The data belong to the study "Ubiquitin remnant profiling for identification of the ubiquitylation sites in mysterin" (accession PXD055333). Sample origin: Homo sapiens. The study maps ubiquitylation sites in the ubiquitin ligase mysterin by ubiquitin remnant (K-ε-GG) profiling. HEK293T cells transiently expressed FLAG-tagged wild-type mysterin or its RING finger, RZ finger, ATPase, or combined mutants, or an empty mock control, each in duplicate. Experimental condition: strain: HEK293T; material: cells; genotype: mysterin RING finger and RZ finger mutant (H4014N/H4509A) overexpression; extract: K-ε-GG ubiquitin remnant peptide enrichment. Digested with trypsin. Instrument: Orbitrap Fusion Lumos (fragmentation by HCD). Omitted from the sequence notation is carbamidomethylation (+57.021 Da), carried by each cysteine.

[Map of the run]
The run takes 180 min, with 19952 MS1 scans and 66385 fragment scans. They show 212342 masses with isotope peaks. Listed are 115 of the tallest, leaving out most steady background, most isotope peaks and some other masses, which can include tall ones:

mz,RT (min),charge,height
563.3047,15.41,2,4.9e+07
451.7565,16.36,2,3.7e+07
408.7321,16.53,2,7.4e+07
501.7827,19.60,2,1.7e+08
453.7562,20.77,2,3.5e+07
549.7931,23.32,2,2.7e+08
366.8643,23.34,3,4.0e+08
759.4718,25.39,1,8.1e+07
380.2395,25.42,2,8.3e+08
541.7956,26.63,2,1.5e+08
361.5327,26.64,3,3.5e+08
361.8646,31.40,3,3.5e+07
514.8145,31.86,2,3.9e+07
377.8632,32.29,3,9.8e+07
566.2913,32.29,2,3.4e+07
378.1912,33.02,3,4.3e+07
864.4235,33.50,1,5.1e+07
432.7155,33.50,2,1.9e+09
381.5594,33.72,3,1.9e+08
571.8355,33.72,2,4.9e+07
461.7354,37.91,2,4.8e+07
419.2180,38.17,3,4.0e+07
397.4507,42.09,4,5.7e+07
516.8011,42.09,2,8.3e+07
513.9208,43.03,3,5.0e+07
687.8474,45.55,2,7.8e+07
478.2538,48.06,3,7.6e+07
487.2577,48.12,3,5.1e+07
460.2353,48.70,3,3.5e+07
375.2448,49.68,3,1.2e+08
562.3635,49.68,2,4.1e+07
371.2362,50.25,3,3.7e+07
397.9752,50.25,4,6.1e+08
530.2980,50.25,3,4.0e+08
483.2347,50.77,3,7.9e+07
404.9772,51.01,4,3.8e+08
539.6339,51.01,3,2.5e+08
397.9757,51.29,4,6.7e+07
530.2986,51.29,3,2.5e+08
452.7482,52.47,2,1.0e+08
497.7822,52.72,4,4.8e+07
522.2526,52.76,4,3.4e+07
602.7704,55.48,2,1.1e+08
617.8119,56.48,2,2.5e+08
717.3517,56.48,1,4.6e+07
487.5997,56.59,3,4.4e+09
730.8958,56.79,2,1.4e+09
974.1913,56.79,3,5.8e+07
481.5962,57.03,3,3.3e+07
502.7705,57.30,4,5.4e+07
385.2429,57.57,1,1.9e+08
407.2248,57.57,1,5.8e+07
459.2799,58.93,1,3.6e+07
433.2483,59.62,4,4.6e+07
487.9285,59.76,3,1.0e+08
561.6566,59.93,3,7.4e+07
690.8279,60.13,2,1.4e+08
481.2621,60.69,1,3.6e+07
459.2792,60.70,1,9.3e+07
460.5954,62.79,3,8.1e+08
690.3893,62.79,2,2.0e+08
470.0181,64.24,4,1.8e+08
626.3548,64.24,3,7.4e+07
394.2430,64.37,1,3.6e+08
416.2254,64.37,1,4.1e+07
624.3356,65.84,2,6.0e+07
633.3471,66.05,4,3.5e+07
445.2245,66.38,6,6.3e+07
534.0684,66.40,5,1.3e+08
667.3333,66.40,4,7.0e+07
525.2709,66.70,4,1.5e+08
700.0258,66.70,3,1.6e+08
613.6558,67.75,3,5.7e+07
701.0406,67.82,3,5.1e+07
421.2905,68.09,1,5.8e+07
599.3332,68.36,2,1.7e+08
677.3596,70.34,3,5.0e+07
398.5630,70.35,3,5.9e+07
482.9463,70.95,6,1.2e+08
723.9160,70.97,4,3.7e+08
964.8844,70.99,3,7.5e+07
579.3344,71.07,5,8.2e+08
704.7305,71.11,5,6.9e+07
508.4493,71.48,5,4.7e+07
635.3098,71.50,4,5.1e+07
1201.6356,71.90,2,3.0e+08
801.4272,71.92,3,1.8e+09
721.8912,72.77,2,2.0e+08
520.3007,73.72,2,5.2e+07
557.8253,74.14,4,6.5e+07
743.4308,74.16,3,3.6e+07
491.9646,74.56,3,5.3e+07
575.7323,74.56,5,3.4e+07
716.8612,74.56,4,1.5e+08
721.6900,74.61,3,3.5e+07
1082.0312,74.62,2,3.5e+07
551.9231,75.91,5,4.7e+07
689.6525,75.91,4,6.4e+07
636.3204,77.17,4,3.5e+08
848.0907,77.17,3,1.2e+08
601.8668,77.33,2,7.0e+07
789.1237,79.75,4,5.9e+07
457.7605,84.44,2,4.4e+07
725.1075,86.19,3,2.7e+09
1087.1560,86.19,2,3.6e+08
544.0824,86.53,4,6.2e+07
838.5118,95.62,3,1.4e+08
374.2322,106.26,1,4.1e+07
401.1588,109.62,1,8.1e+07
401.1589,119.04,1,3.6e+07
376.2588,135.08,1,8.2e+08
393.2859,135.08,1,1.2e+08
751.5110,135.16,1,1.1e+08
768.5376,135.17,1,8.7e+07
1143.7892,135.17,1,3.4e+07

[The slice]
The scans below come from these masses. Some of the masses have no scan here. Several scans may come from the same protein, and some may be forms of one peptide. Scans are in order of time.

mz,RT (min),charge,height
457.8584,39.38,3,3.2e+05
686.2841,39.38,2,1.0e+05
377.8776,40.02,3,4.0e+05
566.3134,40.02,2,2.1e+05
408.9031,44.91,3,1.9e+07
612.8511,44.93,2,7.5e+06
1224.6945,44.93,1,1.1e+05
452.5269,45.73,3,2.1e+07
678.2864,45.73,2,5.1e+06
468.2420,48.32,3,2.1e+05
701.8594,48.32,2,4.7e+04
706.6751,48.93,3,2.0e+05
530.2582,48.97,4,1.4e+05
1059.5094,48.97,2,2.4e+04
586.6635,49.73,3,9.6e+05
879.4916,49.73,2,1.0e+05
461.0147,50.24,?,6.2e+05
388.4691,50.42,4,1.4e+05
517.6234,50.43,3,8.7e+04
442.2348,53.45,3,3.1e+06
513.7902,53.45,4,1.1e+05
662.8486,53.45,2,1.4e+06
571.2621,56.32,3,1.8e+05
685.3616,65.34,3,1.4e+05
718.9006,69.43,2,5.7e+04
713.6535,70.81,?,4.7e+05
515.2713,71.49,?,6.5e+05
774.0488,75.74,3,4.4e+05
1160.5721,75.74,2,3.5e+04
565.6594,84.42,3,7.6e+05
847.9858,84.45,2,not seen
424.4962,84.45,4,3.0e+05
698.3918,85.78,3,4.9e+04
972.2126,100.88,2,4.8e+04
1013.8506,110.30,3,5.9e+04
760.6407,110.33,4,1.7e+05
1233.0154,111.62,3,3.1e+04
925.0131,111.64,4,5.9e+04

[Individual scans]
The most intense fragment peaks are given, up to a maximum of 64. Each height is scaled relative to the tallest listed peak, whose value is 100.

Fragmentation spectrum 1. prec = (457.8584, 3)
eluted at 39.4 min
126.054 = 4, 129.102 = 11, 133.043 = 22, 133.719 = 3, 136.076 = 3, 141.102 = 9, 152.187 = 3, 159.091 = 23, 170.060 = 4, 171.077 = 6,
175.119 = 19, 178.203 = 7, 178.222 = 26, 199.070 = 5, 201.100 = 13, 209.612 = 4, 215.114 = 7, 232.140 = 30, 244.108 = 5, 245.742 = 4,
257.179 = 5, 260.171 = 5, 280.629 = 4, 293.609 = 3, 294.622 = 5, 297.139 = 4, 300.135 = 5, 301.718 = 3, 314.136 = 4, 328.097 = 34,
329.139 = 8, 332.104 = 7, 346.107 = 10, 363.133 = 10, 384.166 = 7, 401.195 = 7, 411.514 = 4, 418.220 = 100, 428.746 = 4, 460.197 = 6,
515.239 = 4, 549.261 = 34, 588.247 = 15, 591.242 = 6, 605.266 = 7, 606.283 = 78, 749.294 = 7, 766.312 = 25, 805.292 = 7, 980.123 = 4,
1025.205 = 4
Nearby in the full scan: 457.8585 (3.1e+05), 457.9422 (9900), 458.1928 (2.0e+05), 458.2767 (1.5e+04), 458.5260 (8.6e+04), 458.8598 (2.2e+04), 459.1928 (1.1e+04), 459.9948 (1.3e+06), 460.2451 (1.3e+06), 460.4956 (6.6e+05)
Peptide: ESM[+15.9949]K[+114.0429]CGMWGR
Probability: 0.99
Source protein: RNA-binding protein RO60 (RO60, P10155)
Matched peaks:
y3+	418.220
y5+	606.283
y4+	549.261
y2+	232.140
y6+	766.312
W immonium	159.091
C(cam) immonium	133.043
y1+	175.119
b4-H2O+	588.247
y3-NH3++	201.100
b3-H2O+	346.107
b6-H2O+	805.292
y3-NH3+	401.195
y2-NH3+	215.114
internal K[+114.0429]CG	460.197
b4-H2O++	294.622
b2-H2O+	199.070
internal WG	244.108
y3++	209.612

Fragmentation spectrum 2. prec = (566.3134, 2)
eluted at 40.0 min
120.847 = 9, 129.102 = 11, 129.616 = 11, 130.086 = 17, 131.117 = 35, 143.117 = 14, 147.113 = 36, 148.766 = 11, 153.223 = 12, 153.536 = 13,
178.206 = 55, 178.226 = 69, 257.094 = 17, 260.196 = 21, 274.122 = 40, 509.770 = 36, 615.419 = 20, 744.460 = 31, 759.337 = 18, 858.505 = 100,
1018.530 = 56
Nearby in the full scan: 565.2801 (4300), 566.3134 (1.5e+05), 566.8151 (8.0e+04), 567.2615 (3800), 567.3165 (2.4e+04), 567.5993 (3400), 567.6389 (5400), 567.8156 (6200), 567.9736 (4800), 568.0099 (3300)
Peptide: LCNEK[+114.0429]LLK
Probability: 0.99
Source protein: RNA-binding protein RO60 (RO60, P10155)
Matched peaks:
y6+	858.505
y7+	1018.530
b2+	274.122
y1+	147.113
y7++	509.770
y5+	744.460
y2+	260.196
y4+	615.419
b5+	759.337
y1-NH3+	130.086
y1-H2O+	129.102

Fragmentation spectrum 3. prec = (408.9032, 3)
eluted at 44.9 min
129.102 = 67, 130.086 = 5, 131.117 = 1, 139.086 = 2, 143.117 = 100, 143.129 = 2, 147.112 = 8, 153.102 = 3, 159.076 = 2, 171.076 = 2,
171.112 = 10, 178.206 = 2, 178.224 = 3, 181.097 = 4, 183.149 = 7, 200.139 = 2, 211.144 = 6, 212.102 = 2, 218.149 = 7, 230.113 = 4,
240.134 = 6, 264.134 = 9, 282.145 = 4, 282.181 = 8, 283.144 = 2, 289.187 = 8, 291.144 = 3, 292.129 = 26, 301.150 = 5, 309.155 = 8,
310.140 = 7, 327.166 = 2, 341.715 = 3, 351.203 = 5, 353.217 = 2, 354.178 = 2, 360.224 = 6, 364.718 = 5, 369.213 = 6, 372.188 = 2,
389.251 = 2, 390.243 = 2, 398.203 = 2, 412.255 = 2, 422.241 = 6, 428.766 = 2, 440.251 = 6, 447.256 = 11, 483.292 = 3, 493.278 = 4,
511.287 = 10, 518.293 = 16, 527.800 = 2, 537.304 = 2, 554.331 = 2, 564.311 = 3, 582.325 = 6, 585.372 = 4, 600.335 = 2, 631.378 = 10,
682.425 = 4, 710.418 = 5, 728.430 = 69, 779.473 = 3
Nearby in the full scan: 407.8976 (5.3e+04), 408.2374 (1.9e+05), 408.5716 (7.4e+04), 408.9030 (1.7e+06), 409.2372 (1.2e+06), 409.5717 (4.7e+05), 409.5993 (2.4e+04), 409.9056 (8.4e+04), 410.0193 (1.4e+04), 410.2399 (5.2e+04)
Peptide: KRYGRFQAAK
Probability: 0.90
Source protein: Divergent protein kinase domain 2A (DIPK2A, Q8NDZ4)
Matched peaks:
y1-H2O+	129.102
y3+	289.187
y1+	147.112
y2+	218.149
y1-NH3+	130.086
y5+	564.311
y2-H2O+	200.139

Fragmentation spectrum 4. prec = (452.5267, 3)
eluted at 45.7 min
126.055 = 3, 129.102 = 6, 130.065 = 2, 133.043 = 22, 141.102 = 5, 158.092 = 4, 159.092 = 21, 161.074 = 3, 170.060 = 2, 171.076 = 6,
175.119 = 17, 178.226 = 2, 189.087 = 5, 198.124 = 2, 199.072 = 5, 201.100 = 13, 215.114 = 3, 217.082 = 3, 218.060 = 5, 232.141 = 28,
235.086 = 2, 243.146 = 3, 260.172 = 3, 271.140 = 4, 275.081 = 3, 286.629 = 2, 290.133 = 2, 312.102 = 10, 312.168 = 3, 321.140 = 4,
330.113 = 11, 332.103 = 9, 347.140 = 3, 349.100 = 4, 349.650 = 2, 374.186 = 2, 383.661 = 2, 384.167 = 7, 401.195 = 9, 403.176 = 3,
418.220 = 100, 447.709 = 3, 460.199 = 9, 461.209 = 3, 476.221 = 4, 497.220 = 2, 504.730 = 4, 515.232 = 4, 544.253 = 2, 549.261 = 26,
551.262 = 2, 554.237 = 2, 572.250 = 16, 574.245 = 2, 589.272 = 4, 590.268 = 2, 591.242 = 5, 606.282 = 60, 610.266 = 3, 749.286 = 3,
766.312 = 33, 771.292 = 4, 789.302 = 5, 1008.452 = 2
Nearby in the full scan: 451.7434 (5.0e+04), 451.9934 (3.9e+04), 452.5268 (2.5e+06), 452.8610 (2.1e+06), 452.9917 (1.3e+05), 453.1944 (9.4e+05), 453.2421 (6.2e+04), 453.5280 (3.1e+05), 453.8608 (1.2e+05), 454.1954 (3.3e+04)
Against scan 1, this peptide measures about 16.00 Da lighter. Recurring here: scan 1's y1+, y2+, y3+, y4+, y5+ and y6+.
Peptide: ESMK[+114.0429]CGMWGR
Probability: 0.99
Source protein: RNA-binding protein RO60 (RO60, P10155)
Matched peaks:
y3+	418.220
y5+	606.282
y6+	766.312
y2+	232.141
y4+	549.261
C(cam) immonium	133.043
W immonium	159.092
y1+	175.119
b4-H2O+	572.250
y3-NH3++	201.100
b3-H2O+	330.113
y3-NH3+	401.195
internal K[+114.0429]CG	460.199
internal MK[+114.0429]CG	591.242
b2-H2O+	199.072
a2+	189.087
internal CG	218.060
b6-H2O+	789.302
y1-NH3+	158.092
y7++	504.730
internal CGM	349.100
internal K[+114.0429]C	403.176
y2-NH3+	215.114
y6-NH3+	749.286
b2+	217.082
internal MK[+114.0429]	374.186
y7+	1008.452
y6++	383.661
b4-H2O++	286.629

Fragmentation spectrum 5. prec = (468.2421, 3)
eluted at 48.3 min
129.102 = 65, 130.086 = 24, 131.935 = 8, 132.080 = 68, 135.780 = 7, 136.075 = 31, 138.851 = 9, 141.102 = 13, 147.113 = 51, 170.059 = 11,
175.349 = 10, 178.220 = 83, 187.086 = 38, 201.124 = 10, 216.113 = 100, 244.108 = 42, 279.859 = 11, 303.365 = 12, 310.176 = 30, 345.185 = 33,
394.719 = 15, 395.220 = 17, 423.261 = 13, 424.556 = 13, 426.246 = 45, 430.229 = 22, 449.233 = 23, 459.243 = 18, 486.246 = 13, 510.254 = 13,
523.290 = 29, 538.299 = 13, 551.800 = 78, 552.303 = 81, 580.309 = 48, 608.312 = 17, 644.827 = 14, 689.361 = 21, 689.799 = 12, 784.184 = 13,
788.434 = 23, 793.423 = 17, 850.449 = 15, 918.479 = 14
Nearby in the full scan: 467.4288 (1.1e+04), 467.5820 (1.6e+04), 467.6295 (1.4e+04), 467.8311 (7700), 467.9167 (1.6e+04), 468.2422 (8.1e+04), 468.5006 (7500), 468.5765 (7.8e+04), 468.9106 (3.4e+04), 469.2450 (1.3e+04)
Peptide: GWK[+114.0429]EVHELYK
Probability: 0.99
Source protein: RNA-binding protein RO60 (RO60, P10155)
Matched peaks:
a2+	216.113
y4+	552.303
y1-H2O+	129.102
y1+	147.113
y8++	580.309
b2+	244.108
y5++	345.185
Y immonium	136.075
y2+	310.176
y1-NH3+	130.086
y6+	788.434
y9+++	449.233
y5+	689.361
y7++	459.243
internal K[+114.0429]EVH	608.312
y6++	394.719
b3+	486.246
y3+	423.261

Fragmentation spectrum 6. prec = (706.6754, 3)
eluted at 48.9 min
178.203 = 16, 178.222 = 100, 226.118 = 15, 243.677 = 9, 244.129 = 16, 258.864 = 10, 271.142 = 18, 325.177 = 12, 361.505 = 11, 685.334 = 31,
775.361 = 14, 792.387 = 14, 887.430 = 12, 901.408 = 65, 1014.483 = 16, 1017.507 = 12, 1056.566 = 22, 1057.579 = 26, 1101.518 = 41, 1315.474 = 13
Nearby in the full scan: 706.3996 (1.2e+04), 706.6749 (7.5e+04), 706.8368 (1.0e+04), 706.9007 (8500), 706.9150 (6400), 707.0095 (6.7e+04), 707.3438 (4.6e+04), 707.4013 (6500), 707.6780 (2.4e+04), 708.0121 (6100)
Peptide: DKTGSSAQK[+114.0429]SLSEYNNFK
Probability: 0.90
Source protein: DNA-directed RNA polymerase II subunit RPB1 (POLR2A, P24928)
Matched peaks:
y7+	901.408
y9+	1101.518
y5+	685.334
b2+	244.129
y8+	1014.483
b2-H2O+	226.118
b8+	775.361
y15++	887.430
b9+	1017.507

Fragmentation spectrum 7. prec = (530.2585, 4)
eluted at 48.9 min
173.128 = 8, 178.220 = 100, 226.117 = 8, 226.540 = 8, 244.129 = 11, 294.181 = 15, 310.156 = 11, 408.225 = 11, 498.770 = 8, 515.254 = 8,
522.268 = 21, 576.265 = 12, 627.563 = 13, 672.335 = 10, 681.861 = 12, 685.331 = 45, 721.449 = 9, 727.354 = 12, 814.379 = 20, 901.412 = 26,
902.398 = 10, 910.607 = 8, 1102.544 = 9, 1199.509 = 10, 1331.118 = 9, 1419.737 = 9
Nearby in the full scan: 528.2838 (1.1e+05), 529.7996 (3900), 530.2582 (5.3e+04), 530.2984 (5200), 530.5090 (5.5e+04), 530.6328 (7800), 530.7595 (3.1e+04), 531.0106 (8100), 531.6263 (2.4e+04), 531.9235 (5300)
Same neutral mass as scan 6, in a different charge state and at about the same time. The peaks in common include scan 6's b2+, y5+ and y7+.
Peptide: DKTGSSAQK[+114.0429]SLSEYNNFK
Probability: 0.99
Source protein: DNA-directed RNA polymerase II subunit RPB1 (POLR2A, P24928)
Matched peaks:
y5+	685.331
y7+	901.412
y4+	522.268
y6+	814.379
y2+	294.181
b6+	576.265
y11-H2O++	727.354
b2+	244.129
y3+	408.225
y10++	672.335
b2-H2O+	226.117

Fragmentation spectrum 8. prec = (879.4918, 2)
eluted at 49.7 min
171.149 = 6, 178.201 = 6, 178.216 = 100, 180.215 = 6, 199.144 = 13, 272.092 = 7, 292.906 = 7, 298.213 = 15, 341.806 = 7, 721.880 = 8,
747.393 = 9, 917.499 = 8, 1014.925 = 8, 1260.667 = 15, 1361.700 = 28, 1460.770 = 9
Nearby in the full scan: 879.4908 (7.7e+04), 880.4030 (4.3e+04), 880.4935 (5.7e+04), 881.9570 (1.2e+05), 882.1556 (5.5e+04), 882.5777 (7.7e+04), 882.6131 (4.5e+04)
Peptide: VVVVTGANTGIGK[+114.0429]ETAK
Probability: 0.85
Source protein: Retinol dehydrogenase 11 (RDH11, Q8TC12)
Matched peaks:
y13+	1361.700
b3+	298.213
y12+	1260.667
b2+	199.144
y14+	1460.770
y6+	747.393
y8+	917.499
y14-H2O++	721.880
a2+	171.149

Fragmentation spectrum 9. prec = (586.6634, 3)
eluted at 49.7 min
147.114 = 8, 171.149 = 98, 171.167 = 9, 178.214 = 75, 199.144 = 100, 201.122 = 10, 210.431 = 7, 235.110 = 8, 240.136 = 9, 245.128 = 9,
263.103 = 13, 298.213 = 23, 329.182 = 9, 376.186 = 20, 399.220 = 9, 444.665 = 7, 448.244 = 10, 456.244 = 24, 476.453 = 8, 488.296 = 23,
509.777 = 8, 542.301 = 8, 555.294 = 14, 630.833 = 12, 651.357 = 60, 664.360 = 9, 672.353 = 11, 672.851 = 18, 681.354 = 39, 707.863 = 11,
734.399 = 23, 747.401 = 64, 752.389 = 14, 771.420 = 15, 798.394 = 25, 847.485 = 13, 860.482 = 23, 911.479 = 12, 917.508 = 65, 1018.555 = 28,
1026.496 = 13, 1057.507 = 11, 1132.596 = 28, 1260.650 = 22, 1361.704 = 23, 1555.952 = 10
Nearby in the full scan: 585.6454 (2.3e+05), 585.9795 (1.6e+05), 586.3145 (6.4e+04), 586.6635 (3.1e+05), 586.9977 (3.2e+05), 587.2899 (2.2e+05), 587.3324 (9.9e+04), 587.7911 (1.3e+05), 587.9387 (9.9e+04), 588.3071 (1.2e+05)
Same neutral mass as scan 8, in a different charge state and at about the same time. Shared peaks include scan 8's b2+, b3+, y6+, y8+, y12+ and y13+.
Peptide: VVVVTGANTGIGK[+114.0429]ETAK
Probability: 0.98
Source protein: Retinol dehydrogenase 11 (RDH11, Q8TC12)
Matched peaks:
b2+	199.144
a2+	171.149
y8+	917.508
y6+	747.401
y13++	681.354
y9+	1018.555
y10+	1132.596
y7+	860.482
y13+	1361.704
b3+	298.213
y12+	1260.650
y15-H2O++	771.420
y12++	630.833
y13-H2O++	672.353
y4+	448.244
y2-NH3+	201.122
internal VTGA	329.182
y9++	509.777
y1+	147.114

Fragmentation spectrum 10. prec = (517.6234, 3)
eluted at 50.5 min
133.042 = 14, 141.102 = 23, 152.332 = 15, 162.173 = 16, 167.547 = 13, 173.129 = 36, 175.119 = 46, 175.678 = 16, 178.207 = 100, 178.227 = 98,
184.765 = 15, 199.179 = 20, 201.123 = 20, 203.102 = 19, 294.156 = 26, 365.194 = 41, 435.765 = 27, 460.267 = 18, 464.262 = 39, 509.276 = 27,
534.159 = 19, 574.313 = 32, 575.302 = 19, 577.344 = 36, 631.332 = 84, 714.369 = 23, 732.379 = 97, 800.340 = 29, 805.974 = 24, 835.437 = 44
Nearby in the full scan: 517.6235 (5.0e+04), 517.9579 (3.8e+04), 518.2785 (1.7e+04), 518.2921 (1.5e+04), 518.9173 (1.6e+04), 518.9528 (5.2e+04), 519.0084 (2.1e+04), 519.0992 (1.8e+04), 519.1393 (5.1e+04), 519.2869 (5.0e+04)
Peptide: GVHAVLK[+114.0429]TGNWVR
Probability: 0.99
Source protein: E3 ubiquitin-protein ligase UBR5 (UBR5, O95071)
Matched peaks:
y6+	732.379
y5+	631.332
y1+	175.119
b4+	365.194
b5+	464.262
b6+	577.344
y4+	574.313
b3+	294.156
y6-H2O+	714.369
y3+	460.267

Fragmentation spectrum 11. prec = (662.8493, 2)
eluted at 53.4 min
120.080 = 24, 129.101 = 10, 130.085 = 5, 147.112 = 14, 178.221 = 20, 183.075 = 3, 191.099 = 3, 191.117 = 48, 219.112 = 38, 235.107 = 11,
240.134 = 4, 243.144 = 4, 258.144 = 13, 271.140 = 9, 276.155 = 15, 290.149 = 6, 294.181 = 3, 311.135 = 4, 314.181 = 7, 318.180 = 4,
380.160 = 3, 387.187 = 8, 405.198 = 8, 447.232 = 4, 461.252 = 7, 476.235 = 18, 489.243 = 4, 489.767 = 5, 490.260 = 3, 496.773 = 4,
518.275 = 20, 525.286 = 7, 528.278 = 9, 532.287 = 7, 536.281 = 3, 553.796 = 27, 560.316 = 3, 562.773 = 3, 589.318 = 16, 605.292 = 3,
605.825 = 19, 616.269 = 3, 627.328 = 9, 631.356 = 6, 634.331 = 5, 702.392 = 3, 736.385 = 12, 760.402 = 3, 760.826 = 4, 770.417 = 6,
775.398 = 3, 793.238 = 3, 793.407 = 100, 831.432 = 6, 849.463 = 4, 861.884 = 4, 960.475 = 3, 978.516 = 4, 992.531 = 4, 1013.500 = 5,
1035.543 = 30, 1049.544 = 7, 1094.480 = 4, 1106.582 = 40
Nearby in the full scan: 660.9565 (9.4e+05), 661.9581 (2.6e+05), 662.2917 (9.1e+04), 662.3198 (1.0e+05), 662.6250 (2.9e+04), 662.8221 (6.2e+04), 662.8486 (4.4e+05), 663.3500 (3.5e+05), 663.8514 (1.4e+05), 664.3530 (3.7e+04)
Peptide: AFAK[+114.0429]GFLAEEK
Probability: 0.99
Source protein: Retinol dehydrogenase 11 (RDH11, Q8TC12)
Matched peaks:
y7+	793.407
a2+	191.117
y9+	1106.582
b2+	219.112
y8+	1035.543
y9++	553.796
F immonium	120.080
y8++	518.275
y4+	476.235
y2+	276.155
y1+	147.112
y2-H2O+	258.144
y1-H2O+	129.101
y10++	627.328
y3-H2O+	387.187
y3+	405.198
internal FAK[+114.0429]	461.252
b9+	1049.544
b4+	532.287
internal AK[+114.0429]	314.181
b3+	290.149
y1-NH3+	130.085
internal GFL	318.180
b7+	849.463
internal K[+114.0429]GF	447.232
y7-H2O+	775.398
internal K[+114.0429]GFL	560.316

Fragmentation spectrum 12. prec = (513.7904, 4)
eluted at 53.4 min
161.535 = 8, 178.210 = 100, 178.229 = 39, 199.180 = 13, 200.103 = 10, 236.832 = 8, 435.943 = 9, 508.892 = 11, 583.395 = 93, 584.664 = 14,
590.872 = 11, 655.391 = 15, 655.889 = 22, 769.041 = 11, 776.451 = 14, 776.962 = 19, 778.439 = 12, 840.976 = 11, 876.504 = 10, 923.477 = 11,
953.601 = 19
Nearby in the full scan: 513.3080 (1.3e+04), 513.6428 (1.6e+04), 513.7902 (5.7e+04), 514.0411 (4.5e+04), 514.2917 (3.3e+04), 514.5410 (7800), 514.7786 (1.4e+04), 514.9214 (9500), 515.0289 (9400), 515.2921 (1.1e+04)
Peptide: MGIAQK[+114.0429]ENINQKPVVLR
Probability: 0.90
Source protein: DnaJ homolog subfamily C member 13 (DNAJC13, O75165)
Matched peaks:
y5+	583.395
y11++ isotope	655.889
y8+	953.601
y11++	655.391
y12++	776.451
y10++	590.872

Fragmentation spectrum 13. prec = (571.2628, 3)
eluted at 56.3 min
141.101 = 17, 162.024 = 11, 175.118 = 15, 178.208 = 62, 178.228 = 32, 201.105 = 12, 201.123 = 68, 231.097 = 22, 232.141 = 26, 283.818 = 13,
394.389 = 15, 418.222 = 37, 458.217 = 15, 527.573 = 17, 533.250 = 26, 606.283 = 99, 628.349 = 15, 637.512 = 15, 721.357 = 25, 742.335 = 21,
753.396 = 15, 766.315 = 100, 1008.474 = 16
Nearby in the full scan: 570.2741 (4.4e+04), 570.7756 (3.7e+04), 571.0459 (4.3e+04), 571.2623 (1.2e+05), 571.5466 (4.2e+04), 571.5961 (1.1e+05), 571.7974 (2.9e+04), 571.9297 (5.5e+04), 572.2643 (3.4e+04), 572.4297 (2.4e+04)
Relative to scan 4, the neutral mass is about 356.21 Da heavier. Recurring here: scan 4's y1+, y2+, y3+, y5+ and y6+.
Peptide: DLKESMK[+114.0429]CGMWGR
Probability: 0.75
Close rivals: DLK[+114.0429]ESMKCGMWGR (0.25)
Source protein: RNA-binding protein RO60 (RO60, P10155)
Matched peaks (first sequence):
y6+	766.315
y5+	606.283
a2+	201.123
y3+	418.222
y2+	232.141
y11++	742.335
y1+	175.118

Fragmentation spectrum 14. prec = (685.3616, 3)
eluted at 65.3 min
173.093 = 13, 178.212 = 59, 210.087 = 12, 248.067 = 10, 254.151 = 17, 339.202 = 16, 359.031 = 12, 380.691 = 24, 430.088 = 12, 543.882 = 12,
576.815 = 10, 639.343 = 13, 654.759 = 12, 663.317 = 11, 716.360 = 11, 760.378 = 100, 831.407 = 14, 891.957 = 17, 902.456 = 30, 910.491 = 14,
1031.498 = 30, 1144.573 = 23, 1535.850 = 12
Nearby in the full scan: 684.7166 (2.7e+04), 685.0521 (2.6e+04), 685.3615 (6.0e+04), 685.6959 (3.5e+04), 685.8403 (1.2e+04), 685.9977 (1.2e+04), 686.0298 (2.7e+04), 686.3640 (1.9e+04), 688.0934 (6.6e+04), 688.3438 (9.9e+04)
Peptide: ATVPLQSNVIEAAPDMK[+114.0429]R
Probability: 0.90
Source protein: DnaJ homolog subfamily C member 13 (DNAJC13, O75165)
Matched peaks:
y5+	760.378
y8+	1031.498
y7+	902.456
y5++	380.691
y9+	1144.573
y15++	891.957
b3-H2O+	254.151
internal PLQ	339.202
b9+	910.491
y6+	831.407
internal PLQSNV	639.343
b2+	173.093
y4+	663.317

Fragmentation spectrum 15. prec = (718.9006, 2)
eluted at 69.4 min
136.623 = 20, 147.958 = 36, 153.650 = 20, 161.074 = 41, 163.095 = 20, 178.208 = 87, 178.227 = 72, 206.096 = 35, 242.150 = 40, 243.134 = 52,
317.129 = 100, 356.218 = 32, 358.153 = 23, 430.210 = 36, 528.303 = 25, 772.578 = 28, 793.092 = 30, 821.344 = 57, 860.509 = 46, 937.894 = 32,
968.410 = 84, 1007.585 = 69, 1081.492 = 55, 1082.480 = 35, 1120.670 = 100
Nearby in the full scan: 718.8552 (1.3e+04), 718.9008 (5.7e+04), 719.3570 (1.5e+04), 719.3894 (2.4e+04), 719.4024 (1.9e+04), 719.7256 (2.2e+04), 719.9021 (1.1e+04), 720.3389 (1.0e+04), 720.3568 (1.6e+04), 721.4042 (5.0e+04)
Peptide: GGMALALAVTKYK[+114.0429]
Probability: 0.40
Close rivals: GGMALALAVTK[+114.0429]YK (0.15)
Source protein: RNA-binding protein RO60 (RO60, P10155), if the peptide is right
Matched peaks (first sequence):
y9+	1120.670
b4+	317.129
y8+	1007.585
b5+	430.210

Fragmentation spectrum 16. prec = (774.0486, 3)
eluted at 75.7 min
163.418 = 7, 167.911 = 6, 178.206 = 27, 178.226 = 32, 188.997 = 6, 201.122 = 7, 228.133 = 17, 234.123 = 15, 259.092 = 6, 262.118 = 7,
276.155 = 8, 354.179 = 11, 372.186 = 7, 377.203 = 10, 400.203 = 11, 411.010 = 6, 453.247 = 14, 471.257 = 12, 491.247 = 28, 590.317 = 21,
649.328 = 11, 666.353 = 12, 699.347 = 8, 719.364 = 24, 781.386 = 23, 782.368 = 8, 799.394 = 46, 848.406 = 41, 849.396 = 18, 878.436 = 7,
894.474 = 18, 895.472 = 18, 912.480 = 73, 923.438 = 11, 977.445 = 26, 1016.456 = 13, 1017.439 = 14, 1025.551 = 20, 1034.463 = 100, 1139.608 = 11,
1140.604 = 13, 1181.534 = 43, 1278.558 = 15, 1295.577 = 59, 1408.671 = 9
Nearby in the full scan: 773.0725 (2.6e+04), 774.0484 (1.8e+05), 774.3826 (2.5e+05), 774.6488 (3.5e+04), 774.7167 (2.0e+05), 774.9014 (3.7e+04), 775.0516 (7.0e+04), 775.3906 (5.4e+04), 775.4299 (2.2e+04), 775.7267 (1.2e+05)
Peptide: EK[+114.0429]VNVDIINFGEEEVNTEK
Probability: 0.99
Source protein: 26S proteasome non-ATPase regulatory subunit 4 (PSMD4, P55036) (or a close relative)
Matched peaks:
y9+	1034.463
b7+	912.480
y11+	1295.577
b6+	799.394
y10+	1181.534
y7+	848.406
y4+	491.247
y8+	977.445
y6+	719.364
b6-H2O+	781.386
y5+	590.317
b8+	1025.551
b7-H2O+ isotope	895.472
b7-H2O+	894.474
internal IN	228.133
internal NF-CO	234.123
y11-NH3+	1278.558
y9-NH3+	1017.439
b3-H2O+	453.247
y9-H2O+	1016.456
b9+ isotope	1140.604
b5-H2O+	666.353
b3+	471.257
b2-H2O+	354.179
b6++	400.203
b9+	1139.608
y3+	377.203
y12+	1408.671
b6-NH3+	782.368
y2+	276.155
internal NF	262.118
b2+	372.186
internal EE	259.092

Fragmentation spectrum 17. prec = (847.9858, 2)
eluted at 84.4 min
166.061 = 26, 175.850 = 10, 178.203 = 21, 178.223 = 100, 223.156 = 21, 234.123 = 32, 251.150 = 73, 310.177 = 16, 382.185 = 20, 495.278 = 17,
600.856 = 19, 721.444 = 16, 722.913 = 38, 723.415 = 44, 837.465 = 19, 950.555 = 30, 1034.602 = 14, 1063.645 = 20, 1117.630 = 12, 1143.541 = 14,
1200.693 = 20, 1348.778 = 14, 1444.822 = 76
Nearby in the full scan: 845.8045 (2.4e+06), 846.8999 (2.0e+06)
Peptide: IHPFHILIALETYK
Probability: 0.90
Source protein: RNA-binding protein RO60 (RO60, P10155)
Matched peaks:
y12+	1444.822
b2+	251.150
y12++ isotope	723.415
y12++	722.913
y8+	950.555
a2+	223.156
y9+	1063.645
internal HPF	382.185
y10+	1200.693
y10++	600.856
y7+	837.465
b4+	495.278
y2+	310.177
internal PFHILI	721.444

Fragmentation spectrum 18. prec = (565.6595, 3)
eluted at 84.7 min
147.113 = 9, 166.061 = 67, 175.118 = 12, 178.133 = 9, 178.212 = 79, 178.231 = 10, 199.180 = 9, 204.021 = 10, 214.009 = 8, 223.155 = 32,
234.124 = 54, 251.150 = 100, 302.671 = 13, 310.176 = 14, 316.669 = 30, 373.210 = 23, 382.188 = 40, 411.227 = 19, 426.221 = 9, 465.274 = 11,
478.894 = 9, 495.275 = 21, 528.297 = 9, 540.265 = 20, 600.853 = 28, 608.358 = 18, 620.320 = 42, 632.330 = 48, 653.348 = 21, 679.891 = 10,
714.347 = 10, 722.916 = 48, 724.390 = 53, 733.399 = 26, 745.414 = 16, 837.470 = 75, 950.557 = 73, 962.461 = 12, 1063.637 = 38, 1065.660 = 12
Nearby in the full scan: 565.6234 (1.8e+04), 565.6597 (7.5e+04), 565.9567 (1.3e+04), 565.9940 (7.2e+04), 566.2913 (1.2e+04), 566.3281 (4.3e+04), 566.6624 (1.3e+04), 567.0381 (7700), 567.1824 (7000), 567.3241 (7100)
Same neutral mass as scan 17, in a different charge state and at about the same time. Recurring here: scan 17's b2+, b4+, y2+, y7+, y8+, y9+, y10++ and y12++.
Peptide: IHPFHILIALETYK
Probability: 0.99
Source protein: RNA-binding protein RO60 (RO60, P10155)
Matched peaks:
b2+	251.150
y7+	837.470
y8+	950.557
y6+	724.390
b5+	632.330
y12++	722.916
internal HPF	382.188
y9+	1063.637
a2+	223.155
b5++	316.669
y10++	600.853
b6++	373.210
y5+	653.348
b4+	495.275
y4+	540.265
y3+	411.227
internal PFHIL	608.358
b6+	745.414
y2+	310.176
y1+	147.113
Likely also present: KHSVMMTFLSNMLR, charge 3, m/z 565.62; its peaks: y1+ 175.118, y5+ 620.320, b6+ 714.347, y6+ 733.399, b8+ 962.461

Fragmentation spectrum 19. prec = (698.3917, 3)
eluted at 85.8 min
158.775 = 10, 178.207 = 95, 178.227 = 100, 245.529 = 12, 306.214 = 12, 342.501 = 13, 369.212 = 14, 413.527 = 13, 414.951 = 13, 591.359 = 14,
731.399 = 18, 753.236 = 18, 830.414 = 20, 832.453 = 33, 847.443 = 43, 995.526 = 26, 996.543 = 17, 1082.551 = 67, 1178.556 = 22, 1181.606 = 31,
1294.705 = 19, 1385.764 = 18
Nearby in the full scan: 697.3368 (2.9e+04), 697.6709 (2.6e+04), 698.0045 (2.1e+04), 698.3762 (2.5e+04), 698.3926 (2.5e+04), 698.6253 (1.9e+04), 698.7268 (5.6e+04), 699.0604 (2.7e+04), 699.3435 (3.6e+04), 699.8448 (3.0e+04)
Peptide: VSSLLGK[+114.0429]LVSYTNLTQGAK
Probability: 0.90
Source protein: Solute carrier family 12 member 4 (SLC12A4, Q9UP95)
Matched peaks:
y10+	1082.551
y8+	832.453
y11+	1181.606
y9+	995.526
y12+	1294.705
y7+	731.399
b4-H2O+	369.212

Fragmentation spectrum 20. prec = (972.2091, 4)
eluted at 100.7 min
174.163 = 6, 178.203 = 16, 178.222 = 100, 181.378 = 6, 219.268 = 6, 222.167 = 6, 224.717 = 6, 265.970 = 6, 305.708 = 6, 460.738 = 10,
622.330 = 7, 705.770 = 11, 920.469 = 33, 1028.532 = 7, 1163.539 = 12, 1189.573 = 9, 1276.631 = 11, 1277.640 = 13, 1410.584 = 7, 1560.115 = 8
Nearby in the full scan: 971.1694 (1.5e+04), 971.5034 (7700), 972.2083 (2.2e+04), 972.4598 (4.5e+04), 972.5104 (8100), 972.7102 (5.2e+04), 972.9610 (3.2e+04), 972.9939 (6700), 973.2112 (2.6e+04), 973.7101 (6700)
Peptide: SKDEEADNDNYEVLFNLEELK[+114.0429]LDQPFIDCIR
Probability: 0.50
Close rivals: SK[+114.0429]DEEADNDNYEVLFNLEELKLDQPFIDCIR (0.10)
Source protein: Prolyl endopeptidase-like (PREPL, Q4J6C6), if the peptide is right
Matched peaks (first sequence):
y7+	920.469
y10+ isotope	1277.640
y10+	1276.631
b12++	705.770
y7++	460.738

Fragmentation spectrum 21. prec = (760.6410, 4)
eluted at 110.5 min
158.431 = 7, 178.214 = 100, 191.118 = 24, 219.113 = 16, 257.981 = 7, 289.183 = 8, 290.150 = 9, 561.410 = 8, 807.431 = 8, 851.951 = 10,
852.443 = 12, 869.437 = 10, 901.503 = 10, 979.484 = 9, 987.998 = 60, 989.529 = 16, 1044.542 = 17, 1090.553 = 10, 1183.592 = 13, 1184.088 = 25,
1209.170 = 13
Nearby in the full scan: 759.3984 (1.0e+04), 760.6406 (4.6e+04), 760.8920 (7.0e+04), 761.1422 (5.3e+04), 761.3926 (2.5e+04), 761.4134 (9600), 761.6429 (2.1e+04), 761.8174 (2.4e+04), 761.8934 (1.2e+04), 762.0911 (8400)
Peptide: AFAASLLDYIGSQAQYLHTFMAITHAAK
Probability: 0.90
Source protein: DnaJ homolog subfamily C member 13 (DNAJC13, O75165)
Matched peaks:
y18++	987.998
y21++ isotope	1184.088
a2+	191.118
y19++	1044.542
y9+	989.529
b2+	219.113
y21++	1183.592
y10+	1090.553
y15++	851.951
y18-NH3++	979.484
b3+	290.150
y14-H2O++	807.431
y3+	289.183

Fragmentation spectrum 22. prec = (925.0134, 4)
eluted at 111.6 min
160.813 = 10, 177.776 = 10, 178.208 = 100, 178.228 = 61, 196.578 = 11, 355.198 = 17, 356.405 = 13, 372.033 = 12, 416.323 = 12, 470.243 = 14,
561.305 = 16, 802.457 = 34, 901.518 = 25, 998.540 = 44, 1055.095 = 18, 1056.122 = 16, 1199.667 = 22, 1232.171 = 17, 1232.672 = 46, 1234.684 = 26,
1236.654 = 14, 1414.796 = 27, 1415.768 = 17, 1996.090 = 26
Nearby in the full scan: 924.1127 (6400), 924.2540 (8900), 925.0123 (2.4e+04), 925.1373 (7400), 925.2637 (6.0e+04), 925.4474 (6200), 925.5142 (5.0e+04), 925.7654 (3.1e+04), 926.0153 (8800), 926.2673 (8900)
Peptide: GSGLLGSQPQPVIPASVIPEELISQAQVVLQGK[+114.0429]SR
Probability: 0.60
Source protein: E3 ubiquitin-protein ligase UBR5 (UBR5, O95071), if the peptide is right
Matched peaks:
y22++ isotope	1232.672
y17++	998.540
y6+	802.457
y12+	1414.796
y17+	1996.090
b13+	1234.684
y7+	901.518
y10+	1199.667
y18++	1055.095
internal PASV	355.198
y22++	1232.171
y4+	561.305

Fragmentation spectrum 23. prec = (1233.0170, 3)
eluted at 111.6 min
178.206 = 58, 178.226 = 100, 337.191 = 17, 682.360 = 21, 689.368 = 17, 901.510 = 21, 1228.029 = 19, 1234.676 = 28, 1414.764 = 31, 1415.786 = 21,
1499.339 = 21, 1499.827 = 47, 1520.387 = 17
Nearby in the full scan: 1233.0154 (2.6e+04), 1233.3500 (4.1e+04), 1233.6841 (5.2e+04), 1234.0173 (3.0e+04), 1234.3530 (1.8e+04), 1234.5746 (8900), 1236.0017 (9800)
Peptide: GSGLLGSQPQPVIPASVIPEELISQAQVVLQGK[+114.0429]SR
Probability: 0.60
Source protein: E3 ubiquitin-protein ligase UBR5 (UBR5, O95071), if the peptide is right
Matched peaks:
y12+	1414.764
b13+	1234.676
y27++	1499.339
y7+	901.510
y5+	689.368

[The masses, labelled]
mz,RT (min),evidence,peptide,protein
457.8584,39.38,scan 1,ESM[+15.9949]K[+114.0429]CGMWGR,RO60
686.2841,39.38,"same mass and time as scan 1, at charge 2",ESM[+15.9949]K[+114.0429]CGMWGR,RO60
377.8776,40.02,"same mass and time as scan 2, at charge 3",LCNEK[+114.0429]LLK,RO60
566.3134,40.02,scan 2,LCNEK[+114.0429]LLK,RO60
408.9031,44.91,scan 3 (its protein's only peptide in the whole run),KRYGRFQAAK,DIPK2A (rests on one peptide)
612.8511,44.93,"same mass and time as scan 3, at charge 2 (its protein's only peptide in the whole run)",KRYGRFQAAK,DIPK2A (rests on one peptide)
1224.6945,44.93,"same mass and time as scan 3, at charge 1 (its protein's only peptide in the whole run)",KRYGRFQAAK,DIPK2A (rests on one peptide)
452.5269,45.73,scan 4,ESMK[+114.0429]CGMWGR,RO60
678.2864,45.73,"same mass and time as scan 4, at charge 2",ESMK[+114.0429]CGMWGR,RO60
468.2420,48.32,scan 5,GWK[+114.0429]EVHELYK,RO60
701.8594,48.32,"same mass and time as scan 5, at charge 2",GWK[+114.0429]EVHELYK,RO60
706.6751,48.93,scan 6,DKTGSSAQK[+114.0429]SLSEYNNFK,POLR2A
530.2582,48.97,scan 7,DKTGSSAQK[+114.0429]SLSEYNNFK,POLR2A
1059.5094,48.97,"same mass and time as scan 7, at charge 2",DKTGSSAQK[+114.0429]SLSEYNNFK,POLR2A
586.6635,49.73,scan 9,VVVVTGANTGIGK[+114.0429]ETAK,RDH11
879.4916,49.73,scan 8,VVVVTGANTGIGK[+114.0429]ETAK,RDH11
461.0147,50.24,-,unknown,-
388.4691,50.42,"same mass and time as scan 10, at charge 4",GVHAVLK[+114.0429]TGNWVR,UBR5
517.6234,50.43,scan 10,GVHAVLK[+114.0429]TGNWVR,UBR5
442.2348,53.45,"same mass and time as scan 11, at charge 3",AFAK[+114.0429]GFLAEEK,RDH11
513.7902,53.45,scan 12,MGIAQK[+114.0429]ENINQKPVVLR,DNAJC13
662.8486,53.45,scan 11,AFAK[+114.0429]GFLAEEK,RDH11
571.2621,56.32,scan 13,DLKESMK[+114.0429]CGMWGR (site uncertain),RO60
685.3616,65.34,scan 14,ATVPLQSNVIEAAPDMK[+114.0429]R,DNAJC13
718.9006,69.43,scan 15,GGMALALAVTKYK[+114.0429] (only a guess),"RO60, if the peptide is right"
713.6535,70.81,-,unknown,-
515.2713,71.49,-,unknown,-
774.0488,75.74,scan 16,EK[+114.0429]VNVDIINFGEEEVNTEK,PSMD4 (or a close relative)
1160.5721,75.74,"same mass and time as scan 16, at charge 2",EK[+114.0429]VNVDIINFGEEEVNTEK,PSMD4 (or a close relative)
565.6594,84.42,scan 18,IHPFHILIALETYK,RO60
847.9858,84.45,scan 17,IHPFHILIALETYK,RO60
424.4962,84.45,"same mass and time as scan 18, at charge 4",IHPFHILIALETYK,RO60
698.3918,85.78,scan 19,VSSLLGK[+114.0429]LVSYTNLTQGAK,SLC12A4
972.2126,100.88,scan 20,SKDEEADNDNYEVLFNLEELK[+114.0429]LDQPFIDCIR (only a guess),"PREPL, if the peptide is right"
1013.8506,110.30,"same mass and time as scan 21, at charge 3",AFAASLLDYIGSQAQYLHTFMAITHAAK,DNAJC13
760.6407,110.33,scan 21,AFAASLLDYIGSQAQYLHTFMAITHAAK,DNAJC13
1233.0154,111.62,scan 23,GSGLLGSQPQPVIPASVIPEELISQAQVVLQGK[+114.0429]SR (uncertain),"UBR5, if the peptide is right"
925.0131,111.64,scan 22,GSGLLGSQPQPVIPASVIPEELISQAQVVLQGK[+114.0429]SR (uncertain),"UBR5, if the peptide is right"

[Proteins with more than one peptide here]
- Scans 1, 2, 4, 5, 13, 17 and 18: 5 peptides of RNA-binding protein RO60 (RO60, P10155). These scans cover residues 134-146, 205-214, 308-315 and 319-332 of its 538 residues. Scan 15 may belong here too.
- Scans 8, 9 and 11: 2 peptides of Retinol dehydrogenase 11 (RDH11, Q8TC12). These scans cover residues 43-59 and 109-119 of its 318 residues.
- Scans 12, 14 and 21: 3 peptides of DnaJ homolog subfamily C member 13 (DNAJC13, O75165). These scans cover residues 730-746, 953-970 and 1709-1736 of its 2243 residues.